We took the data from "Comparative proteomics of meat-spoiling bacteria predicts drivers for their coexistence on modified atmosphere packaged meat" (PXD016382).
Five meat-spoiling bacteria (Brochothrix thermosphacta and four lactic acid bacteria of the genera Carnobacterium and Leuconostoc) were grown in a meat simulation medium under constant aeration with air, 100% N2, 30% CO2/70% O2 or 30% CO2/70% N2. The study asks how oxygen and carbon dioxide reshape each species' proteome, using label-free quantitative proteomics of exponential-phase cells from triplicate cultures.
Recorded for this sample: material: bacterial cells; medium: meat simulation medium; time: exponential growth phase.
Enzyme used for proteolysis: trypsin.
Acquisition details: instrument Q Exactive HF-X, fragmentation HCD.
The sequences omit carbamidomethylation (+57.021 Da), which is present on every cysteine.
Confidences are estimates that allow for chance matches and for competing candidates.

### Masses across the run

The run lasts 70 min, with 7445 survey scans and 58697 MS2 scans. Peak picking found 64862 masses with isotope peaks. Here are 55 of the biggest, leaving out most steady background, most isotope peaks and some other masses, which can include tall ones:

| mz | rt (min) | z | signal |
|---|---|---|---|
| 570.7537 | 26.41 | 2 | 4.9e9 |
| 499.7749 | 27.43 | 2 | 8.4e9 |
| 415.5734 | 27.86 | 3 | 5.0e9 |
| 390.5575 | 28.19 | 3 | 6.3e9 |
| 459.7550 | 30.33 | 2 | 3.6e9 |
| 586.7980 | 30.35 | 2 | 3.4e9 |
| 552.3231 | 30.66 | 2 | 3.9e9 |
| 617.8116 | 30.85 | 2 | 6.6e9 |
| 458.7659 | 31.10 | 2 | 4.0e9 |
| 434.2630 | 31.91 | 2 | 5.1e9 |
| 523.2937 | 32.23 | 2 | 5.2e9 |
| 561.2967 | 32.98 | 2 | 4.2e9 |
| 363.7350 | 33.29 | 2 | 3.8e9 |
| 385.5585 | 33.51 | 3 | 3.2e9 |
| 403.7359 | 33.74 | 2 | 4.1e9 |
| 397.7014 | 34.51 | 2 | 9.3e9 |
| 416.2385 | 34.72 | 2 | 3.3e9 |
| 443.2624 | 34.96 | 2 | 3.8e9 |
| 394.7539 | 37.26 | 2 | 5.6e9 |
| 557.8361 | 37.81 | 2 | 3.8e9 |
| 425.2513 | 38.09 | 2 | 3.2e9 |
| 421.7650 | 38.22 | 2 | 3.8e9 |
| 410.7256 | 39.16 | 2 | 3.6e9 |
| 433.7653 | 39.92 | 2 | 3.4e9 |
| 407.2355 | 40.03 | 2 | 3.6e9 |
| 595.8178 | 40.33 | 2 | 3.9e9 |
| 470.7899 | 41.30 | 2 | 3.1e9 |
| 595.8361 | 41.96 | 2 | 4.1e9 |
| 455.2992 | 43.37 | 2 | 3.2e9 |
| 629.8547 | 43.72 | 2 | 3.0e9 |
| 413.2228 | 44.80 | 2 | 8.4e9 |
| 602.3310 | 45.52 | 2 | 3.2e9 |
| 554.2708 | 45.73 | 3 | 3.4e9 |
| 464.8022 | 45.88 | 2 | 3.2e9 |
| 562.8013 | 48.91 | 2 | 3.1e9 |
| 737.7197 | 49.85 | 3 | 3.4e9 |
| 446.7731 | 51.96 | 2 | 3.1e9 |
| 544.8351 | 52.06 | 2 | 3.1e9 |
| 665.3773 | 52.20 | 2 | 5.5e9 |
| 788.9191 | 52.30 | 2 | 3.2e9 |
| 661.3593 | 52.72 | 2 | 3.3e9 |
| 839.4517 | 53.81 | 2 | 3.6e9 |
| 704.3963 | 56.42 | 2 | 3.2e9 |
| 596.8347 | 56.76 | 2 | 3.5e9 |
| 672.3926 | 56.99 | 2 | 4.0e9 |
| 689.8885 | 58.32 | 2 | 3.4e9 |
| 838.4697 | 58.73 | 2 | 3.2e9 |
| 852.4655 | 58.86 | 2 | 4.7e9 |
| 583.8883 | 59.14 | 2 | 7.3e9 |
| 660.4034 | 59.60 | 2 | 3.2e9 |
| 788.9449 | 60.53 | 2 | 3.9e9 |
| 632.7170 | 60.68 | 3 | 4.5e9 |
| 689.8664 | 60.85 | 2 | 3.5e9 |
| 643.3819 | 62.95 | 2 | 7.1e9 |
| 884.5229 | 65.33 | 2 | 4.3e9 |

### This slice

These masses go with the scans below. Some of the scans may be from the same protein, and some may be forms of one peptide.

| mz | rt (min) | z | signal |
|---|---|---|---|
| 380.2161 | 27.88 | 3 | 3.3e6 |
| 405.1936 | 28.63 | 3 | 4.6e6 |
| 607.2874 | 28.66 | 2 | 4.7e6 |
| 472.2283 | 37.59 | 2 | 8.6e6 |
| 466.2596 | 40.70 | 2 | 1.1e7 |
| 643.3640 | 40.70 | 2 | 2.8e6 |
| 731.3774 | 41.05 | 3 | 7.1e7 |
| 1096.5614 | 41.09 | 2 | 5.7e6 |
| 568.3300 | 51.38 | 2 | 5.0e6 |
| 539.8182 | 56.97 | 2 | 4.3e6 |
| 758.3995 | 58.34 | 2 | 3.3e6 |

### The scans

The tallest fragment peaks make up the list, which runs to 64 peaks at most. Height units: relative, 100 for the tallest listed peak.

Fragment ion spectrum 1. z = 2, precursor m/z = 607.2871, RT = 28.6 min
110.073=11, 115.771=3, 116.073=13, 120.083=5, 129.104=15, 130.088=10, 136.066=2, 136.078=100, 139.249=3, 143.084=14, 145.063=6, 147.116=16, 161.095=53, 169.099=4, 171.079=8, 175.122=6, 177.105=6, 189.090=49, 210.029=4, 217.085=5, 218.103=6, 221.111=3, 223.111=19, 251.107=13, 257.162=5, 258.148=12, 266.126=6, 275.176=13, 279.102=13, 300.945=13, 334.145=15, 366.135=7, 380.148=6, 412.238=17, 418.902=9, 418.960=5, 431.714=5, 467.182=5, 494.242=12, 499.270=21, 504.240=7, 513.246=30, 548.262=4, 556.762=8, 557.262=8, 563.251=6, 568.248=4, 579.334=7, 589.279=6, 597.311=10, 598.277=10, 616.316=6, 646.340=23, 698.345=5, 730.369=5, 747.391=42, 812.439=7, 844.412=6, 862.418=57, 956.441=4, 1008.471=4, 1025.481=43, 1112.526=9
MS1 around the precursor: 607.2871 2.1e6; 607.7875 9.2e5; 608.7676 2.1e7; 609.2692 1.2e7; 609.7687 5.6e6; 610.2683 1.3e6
Match: TSYDTFSHQK 99%
Protein: Aldehyde dehydrogenase (BTBSAS_60093, A0A2X0QFS3)
Fragment matches: immonium H = 110.073, immonium F = 120.083, y1-H2O = 129.104, y1-NH3 = 130.088, immonium Y = 136.078, y1 = 147.116, a2 = 161.095, b2-H2O = 171.079, b2 = 189.090, int(DT) = 217.085, int(SY-CO) = 223.111, int(SY) = 251.107, y2-H2O = 257.162, y2-NH3 = 258.148, y2 = 275.176, int(YD) = 279.102, b3-H2O = 334.145, int(SYD) = 366.135, int(YDT) = 380.148, y3 = 412.238, y7^2 = 431.714, b4 = 467.182, y4 = 499.270, y8-H2O^2 = 504.240, y8^2 = 513.246, y9^2 = 556.762, y9^2 iso1 = 557.262, precursor-H2O^2 = 598.277, y5 = 646.340, y6-NH3 = 730.369, y6 = 747.391, y7-H2O = 844.412, y7 = 862.418, y8 = 1025.481, y9 = 1112.526

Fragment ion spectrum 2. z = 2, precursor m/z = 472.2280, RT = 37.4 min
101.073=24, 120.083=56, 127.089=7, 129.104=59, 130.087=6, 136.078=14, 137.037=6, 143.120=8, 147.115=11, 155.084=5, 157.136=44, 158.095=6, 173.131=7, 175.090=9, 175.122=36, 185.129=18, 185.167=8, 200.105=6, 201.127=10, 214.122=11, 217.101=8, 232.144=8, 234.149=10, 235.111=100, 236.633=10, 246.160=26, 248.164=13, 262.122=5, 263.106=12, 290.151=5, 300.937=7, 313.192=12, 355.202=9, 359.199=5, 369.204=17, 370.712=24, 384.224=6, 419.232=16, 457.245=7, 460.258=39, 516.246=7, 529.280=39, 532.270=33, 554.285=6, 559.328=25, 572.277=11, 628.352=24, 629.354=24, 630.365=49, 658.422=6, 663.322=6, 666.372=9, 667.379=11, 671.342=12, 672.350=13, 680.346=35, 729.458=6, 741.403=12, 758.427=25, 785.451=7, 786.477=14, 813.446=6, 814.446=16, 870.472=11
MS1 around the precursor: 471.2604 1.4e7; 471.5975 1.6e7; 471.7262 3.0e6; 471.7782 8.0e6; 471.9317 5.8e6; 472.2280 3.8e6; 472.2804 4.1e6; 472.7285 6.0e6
Match: DFFNGQSK with an M+1 precursor 55%
Protein: Riboflavin biosynthesis protein (CNY62_12475, A0A1D2KQZ9), if the peptide is right
Fragment matches: immonium Q = 101.073, immonium F = 120.083, y1-H2O = 129.104, y1-NH3 = 130.087, y1 = 147.115, y2 = 234.149, a2 = 235.111, b2 = 263.106, y4 = 419.232, y5-NH3 = 516.246, y6-NH3 = 663.322, y6 = 680.346

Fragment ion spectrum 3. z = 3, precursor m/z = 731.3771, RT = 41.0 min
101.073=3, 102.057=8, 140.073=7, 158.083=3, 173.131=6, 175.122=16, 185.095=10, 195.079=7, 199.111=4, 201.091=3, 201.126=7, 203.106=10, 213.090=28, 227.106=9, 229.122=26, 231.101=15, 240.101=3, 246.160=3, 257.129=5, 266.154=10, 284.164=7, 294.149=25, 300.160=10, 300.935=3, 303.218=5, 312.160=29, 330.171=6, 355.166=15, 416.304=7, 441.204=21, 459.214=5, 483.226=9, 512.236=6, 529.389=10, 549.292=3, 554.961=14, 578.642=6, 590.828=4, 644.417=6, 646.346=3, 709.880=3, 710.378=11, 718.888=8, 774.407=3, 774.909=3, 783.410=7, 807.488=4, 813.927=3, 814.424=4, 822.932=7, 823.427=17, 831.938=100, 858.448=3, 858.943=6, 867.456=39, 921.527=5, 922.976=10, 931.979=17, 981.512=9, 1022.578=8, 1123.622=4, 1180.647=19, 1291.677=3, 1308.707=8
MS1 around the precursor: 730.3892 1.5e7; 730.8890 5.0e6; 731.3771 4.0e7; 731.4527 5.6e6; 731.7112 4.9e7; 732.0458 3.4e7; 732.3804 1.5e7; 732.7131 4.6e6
Match: ETVEAPEQQGTTNYDILKR 99%
Protein: Cell division protein (gpsB, A0A1D2KLB5)
Fragment matches: immonium Q = 101.073, a1 = 102.057, int(TV-CO) = 173.131, y1 = 175.122, int(PE-CO) = 199.111, int(EA) = 201.091, int(TV) = 201.126, a2 = 203.106, b2-H2O = 213.090, int(PE) = 227.106, int(VE) = 229.122, b2 = 231.101, int(QQ) = 257.129, int(VEA) = 300.160, y2 = 303.218, b3-H2O = 312.160, b3 = 330.171, int(PEQ) = 355.166, y3 = 416.304, b4-H2O = 441.204, b4 = 459.214, int(PEQQ) = 483.226, y4 = 529.389, y10^2 = 590.828, y5 = 644.417, y11-NH3^2 = 646.346, y12-H2O^2 = 709.880, y12-NH3^2 = 710.378, y12^2 = 718.888, y13-H2O^2 = 774.407, y13-H2O^2 iso1 = 774.909, y13^2 = 783.410, y6 = 807.488, y14-H2O^2 = 822.932, y14-NH3^2 = 823.427, y14^2 = 831.938, y15-H2O^2 = 858.448, y15-NH3^2 = 858.943, y15^2 = 867.456, y7 = 921.527, y16-H2O^2 = 922.976, y16^2 = 931.979, y17^2 = 981.512, y8 = 1022.578, y9 = 1123.622, y10 = 1180.647, y11-NH3 = 1291.677, y11 = 1308.707

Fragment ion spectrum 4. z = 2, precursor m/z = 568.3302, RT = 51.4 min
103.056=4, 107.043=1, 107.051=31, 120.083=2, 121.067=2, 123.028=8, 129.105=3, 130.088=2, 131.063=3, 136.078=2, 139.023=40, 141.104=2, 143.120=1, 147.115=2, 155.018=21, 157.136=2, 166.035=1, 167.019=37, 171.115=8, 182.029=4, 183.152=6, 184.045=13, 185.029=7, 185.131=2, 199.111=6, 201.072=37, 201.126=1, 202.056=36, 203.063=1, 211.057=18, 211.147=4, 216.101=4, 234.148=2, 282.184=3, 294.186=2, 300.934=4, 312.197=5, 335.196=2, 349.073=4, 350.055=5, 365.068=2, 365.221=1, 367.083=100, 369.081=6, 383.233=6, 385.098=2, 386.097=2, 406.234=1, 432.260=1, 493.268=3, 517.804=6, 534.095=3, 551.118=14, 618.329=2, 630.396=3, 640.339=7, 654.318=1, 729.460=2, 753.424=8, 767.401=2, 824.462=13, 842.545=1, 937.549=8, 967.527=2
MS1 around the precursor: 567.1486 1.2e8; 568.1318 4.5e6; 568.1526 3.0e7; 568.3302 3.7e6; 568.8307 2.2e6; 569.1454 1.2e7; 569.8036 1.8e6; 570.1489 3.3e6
Match: TPLALFSATSK 99%
Protein: Aldehyde dehydrogenase (BTBSAS_60093, A0A2X0QFS3)
Fragment matches: immonium F = 120.083, y1-H2O = 129.105, y1-NH3 = 130.088, y1 = 147.115, a2 = 171.115, b2 = 199.111, y2 = 234.148, b3-H2O = 294.186, b3 = 312.197, y3 = 335.196, b4-H2O = 365.221, b4 = 383.233, y4 = 406.234, y5 = 493.268, y10^2 = 517.804, y6 = 640.339, y7 = 753.424, y8 = 824.462, y9 = 937.549

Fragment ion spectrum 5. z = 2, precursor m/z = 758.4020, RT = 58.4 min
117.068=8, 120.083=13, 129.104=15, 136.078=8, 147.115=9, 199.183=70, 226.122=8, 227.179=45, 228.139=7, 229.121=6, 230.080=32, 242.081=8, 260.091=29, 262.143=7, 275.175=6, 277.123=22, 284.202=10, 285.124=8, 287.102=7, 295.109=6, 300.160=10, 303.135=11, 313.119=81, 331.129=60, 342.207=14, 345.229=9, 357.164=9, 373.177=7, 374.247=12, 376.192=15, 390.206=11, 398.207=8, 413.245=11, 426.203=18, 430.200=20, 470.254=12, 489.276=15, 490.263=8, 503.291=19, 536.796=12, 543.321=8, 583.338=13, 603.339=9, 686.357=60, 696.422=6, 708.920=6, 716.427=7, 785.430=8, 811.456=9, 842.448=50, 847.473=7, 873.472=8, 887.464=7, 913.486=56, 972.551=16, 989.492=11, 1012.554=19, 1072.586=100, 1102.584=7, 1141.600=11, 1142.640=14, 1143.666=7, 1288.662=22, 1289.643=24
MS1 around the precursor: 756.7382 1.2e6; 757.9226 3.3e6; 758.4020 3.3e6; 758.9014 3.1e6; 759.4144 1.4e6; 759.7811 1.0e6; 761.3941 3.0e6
Match: DNTIPQMLLLDDK 99%
Protein: GP-PDE domain-containing protein (CNY62_10910, A0A291C0D9)
Fragment matches: y1-H2O = 129.104, y1 = 147.115, b2 = 230.080, y2 = 262.143, a3 = 303.135, b3-H2O = 313.119, b3 = 331.129, int(LLD) = 342.207, int(PQM) = 357.164, b4-H2O = 426.203, y9^2 = 536.796, int(PQMLL) = 583.338, y5 = 603.339, int(PQMLLL) = 696.422, y6 = 716.427, y7 = 847.473, y9 = 1072.586
Probable second peptide in the scan: ILFEVAGVPEDVAR, 2+, precursor 757.92. Ions: b2 = 227.179, y3 = 345.229, b3 = 374.247, b4 = 503.291, y6 = 686.357, y7 = 785.430, y8 = 842.448, y9 = 913.486, y10 = 1012.554, y11 = 1141.600, y12 = 1288.662

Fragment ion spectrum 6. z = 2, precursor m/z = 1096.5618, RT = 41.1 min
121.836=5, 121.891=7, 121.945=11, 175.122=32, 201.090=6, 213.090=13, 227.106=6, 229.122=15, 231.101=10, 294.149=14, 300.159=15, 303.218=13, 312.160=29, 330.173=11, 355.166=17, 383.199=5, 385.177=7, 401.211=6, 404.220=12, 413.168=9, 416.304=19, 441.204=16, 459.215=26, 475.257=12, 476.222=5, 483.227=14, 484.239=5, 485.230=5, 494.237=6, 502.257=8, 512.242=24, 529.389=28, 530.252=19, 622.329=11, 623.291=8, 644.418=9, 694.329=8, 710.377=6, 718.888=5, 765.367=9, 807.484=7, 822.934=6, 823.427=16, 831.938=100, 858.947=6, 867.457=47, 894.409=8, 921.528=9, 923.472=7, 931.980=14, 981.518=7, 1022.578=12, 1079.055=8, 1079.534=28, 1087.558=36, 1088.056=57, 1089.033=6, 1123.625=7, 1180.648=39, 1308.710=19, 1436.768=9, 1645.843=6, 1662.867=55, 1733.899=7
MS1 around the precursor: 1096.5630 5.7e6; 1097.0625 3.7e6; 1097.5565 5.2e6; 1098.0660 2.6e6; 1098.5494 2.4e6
The same neutral mass as scan 3, at another charge and at about the same time. Recurring here: scan 3's y9, y10, y11, y12^2, y14^2, y15^2, y16^2 and y17^2.
Match: ETVEAPEQQGTTNYDILKR 99%
Protein: Cell division protein (gpsB, A0A1D2KLB5)
Fragment matches: y1 = 175.122, int(EA) = 201.090, b2-H2O = 213.090, int(PE) = 227.106, int(VE) = 229.122, b2 = 231.101, int(VEA) = 300.159, y2 = 303.218, b3-H2O = 312.160, b3 = 330.173, int(PEQ) = 355.166, int(TVEA) = 401.211, y3 = 416.304, b4-H2O = 441.204, b4 = 459.215, int(PEQQ) = 483.227, a5 = 502.257, b5-H2O = 512.242, y4 = 529.389, b5 = 530.252, y5 = 644.418, y12-NH3^2 = 710.377, y12^2 = 718.888, y6 = 807.484, y14-H2O^2 = 822.934, y14-NH3^2 = 823.427, y14^2 = 831.938, y15-NH3^2 = 858.947, y15^2 = 867.457, y7 = 921.528, y16-NH3^2 = 923.472, y16^2 = 931.980, y17^2 = 981.518, y8 = 1022.578, precursor-H2O^2 = 1087.558, precursor-NH3^2 = 1088.056, y9 = 1123.625, y10 = 1180.648, y11 = 1308.710, y12 = 1436.768, y14-NH3 = 1645.843, y14 = 1662.867, y15 = 1733.899

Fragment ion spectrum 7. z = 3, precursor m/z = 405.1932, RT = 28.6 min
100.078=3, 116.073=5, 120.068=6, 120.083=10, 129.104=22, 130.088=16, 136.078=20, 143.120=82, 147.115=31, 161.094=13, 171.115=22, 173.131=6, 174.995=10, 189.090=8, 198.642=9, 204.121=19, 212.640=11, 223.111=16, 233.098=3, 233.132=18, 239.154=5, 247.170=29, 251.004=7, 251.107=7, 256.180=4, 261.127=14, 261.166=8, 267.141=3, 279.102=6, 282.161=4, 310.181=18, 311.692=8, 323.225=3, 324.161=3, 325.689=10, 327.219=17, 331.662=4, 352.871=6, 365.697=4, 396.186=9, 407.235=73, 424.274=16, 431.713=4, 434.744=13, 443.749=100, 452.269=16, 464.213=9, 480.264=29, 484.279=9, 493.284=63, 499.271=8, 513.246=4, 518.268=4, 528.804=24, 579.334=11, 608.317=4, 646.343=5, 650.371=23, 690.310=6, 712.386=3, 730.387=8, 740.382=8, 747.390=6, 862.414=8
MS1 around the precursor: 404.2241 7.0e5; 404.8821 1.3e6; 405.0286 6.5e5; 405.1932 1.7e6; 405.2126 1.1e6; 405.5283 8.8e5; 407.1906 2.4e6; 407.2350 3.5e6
Same neutral mass as scan 1, at another charge and at about the same time. Shared peaks include scan 1's b2, y1, y4, y5, y6, y7, y7^2 and y8^2.
Match: TSYDTFSHQK 90%
Protein: Aldehyde dehydrogenase (BTBSAS_60093, A0A2X0QFS3)
Fragment matches: immonium F = 120.083, y1-H2O = 129.104, y1-NH3 = 130.088, immonium Y = 136.078, y1 = 147.115, a2 = 161.094, b2 = 189.090, a3 = 324.161, y7^2 = 431.713, y4 = 499.271, y8^2 = 513.246, y5 = 646.343, y6 = 747.390, y7 = 862.414

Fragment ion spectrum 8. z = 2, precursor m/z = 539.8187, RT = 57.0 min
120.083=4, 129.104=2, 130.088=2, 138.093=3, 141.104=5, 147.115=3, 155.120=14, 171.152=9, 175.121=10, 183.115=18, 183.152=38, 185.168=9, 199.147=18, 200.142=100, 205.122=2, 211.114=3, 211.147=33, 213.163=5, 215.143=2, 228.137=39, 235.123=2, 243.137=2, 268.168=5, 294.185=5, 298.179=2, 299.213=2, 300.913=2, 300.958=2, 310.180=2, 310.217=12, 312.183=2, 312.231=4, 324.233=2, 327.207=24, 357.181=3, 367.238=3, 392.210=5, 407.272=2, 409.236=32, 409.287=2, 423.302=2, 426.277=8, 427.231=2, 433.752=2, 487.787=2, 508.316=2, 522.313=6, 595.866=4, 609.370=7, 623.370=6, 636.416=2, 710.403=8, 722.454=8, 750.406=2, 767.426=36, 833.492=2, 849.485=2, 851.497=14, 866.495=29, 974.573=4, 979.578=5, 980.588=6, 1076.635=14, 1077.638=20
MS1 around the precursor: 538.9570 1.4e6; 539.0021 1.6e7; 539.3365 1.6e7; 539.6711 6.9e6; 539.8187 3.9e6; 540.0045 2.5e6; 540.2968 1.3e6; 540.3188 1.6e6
Match: NLEITTLFK 99%
Protein: Aldehyde dehydrogenase (BTBSAS_60093, A0A2X0QFS3)
Fragment matches: immonium F = 120.083, y1-H2O = 129.104, y1-NH3 = 130.088, y1 = 147.115, a2 = 200.142, b2 = 228.137, y2 = 294.185, b3 = 357.181, y3 = 407.272, y4 = 508.316, y5 = 609.370, y6 = 722.454, y7-H2O = 833.492, y7 = 851.497
Probable second peptide in the scan: NLVVLPIVGSTIPHR, 3+, precursor 539.00. Ions: y1 = 175.121, y2 = 312.183, b3 = 327.207, y3 = 409.236, b4 = 426.277, y5 = 623.370, b6 = 636.416, y6 = 710.403, y7 = 767.426, y8 = 866.495, y9 = 979.578, y10 = 1076.635

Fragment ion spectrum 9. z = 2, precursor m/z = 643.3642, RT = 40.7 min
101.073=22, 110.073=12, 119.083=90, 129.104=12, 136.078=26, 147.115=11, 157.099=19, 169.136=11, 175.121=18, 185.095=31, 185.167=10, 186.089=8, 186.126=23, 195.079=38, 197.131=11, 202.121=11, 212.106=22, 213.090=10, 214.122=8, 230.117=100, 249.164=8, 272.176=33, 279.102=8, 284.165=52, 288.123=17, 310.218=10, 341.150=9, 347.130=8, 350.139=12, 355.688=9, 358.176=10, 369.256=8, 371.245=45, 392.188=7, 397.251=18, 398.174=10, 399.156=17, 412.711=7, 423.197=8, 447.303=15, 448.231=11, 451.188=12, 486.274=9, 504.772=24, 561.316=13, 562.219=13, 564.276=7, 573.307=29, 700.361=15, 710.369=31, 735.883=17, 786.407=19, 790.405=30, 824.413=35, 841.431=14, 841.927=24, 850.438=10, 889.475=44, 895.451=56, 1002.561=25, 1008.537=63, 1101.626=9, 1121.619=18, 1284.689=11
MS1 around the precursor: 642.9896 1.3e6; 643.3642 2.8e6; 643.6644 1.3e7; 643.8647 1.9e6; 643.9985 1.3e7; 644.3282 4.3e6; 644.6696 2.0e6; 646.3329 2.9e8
Match: SPVIVTEDANIK 99%
Protein: Aldehyde dehydrogenase (BTBSAS_60093, A0A2X0QFS3)
Fragment matches: y1-H2O = 129.104, y1 = 147.115, a2 = 157.099, b2 = 185.095, b3 = 284.165, a4 = 369.256, b4 = 397.251, y7 = 790.405, y8 = 889.475, y9 = 1002.561, y10 = 1101.626
Probable second peptide in the scan: TQQTADYILANHSDVPR, 3+, precursor 643.66. Ions: y1 = 175.121, b2 = 230.117, y2 = 272.176, b3 = 358.176, y3 = 371.245, y4 = 486.274, y5 = 573.307, y6 = 710.369, y7 = 824.413, y8 = 895.451, y9 = 1008.537, y10 = 1121.619, y11 = 1284.689

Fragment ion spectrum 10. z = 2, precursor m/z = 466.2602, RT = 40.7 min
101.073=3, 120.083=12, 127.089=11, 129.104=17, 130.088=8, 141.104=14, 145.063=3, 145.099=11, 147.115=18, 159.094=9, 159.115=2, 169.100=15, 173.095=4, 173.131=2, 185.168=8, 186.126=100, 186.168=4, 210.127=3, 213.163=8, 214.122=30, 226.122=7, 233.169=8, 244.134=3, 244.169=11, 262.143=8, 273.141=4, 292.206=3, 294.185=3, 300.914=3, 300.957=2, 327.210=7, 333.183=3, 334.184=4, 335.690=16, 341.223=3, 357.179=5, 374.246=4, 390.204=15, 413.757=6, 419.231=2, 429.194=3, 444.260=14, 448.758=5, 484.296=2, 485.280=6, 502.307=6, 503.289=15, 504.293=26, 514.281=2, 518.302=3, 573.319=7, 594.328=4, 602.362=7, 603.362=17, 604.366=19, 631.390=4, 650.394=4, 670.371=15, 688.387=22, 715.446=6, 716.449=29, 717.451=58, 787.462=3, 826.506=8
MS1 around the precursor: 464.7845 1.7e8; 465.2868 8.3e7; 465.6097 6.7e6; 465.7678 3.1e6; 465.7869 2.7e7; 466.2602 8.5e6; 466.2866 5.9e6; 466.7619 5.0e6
Match: GSVWQNIK 90%
Protein: MFS transporter (niaP, A0A1D2KWC9)
Fragment matches: immonium Q = 101.073, y1-H2O = 129.104, y1-NH3 = 130.088, b2 = 145.063, y1 = 147.115, immonium W = 159.094, b3-H2O = 226.122, b3 = 244.134, y3 = 374.246, y4-H2O = 484.296, y4-NH3 = 485.280, y4 = 502.307, y5 = 688.387, y6 = 787.462

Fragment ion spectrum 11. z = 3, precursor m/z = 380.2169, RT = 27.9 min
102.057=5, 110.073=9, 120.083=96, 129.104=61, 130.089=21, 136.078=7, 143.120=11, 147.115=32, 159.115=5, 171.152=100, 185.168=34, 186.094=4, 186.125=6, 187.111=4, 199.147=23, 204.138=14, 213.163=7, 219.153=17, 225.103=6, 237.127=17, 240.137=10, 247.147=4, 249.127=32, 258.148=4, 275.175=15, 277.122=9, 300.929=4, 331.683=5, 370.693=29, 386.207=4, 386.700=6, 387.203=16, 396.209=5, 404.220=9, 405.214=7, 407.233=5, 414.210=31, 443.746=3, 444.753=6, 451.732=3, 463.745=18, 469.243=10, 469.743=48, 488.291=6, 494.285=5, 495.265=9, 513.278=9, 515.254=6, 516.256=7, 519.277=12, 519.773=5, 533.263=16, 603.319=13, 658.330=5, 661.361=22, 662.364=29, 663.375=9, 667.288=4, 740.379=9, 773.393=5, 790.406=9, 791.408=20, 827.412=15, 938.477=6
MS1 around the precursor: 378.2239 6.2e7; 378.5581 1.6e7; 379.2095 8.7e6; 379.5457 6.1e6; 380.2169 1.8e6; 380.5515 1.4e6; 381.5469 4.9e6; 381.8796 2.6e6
Match: LVVSHDNNLK 99%
Protein: GP-PDE domain-containing protein (CNY62_10910, A0A291C0D9)
Fragment matches: immonium H = 110.073, y1-H2O = 129.104, y1-NH3 = 130.089, y1 = 147.115, a2 = 185.168, b2 = 213.163, y6^2 = 370.693, y7^2 = 414.210, y8^2 = 463.745, y4 = 488.291, y9^2 = 513.278, y5 = 603.319, y6 = 740.379, y7 = 827.412

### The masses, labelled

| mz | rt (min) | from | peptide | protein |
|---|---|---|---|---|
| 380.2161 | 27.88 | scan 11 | LVVSHDNNLK | GP-PDE domain-containing protein (A0A291C0D9) |
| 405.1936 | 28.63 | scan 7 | TSYDTFSHQK | Aldehyde dehydrogenase (A0A2X0QFS3) |
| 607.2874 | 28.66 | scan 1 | TSYDTFSHQK | Aldehyde dehydrogenase (A0A2X0QFS3) |
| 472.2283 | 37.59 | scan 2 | DFFNGQSK with an M+1 precursor (uncertain) | Riboflavin biosynthesis protein (A0A1D2KQZ9), if the peptide is right |
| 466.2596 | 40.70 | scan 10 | GSVWQNIK | niaP |
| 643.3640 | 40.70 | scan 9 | SPVIVTEDANIK | Aldehyde dehydrogenase (A0A2X0QFS3) |
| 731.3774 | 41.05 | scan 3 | ETVEAPEQQGTTNYDILKR | gpsB |
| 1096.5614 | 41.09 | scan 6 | ETVEAPEQQGTTNYDILKR | gpsB |
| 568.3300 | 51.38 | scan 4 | TPLALFSATSK | Aldehyde dehydrogenase (A0A2X0QFS3) |
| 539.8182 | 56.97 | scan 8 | NLEITTLFK | Aldehyde dehydrogenase (A0A2X0QFS3) |
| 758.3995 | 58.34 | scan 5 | DNTIPQMLLLDDK | GP-PDE domain-containing protein (A0A291C0D9) |

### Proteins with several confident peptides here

- Scans 1, 4, 7, 8 and 9: 4 peptides of Aldehyde dehydrogenase (BTBSAS_60093, A0A2X0QFS3). These scans cover residues 3-11, 91-101, 217-228 and 421-430 of its 460 residues.
- Scans 5 and 11: 2 peptides of GP-PDE domain-containing protein (CNY62_10910, A0A291C0D9). These scans cover residues 157-166 and 258-270 of its 346 residues.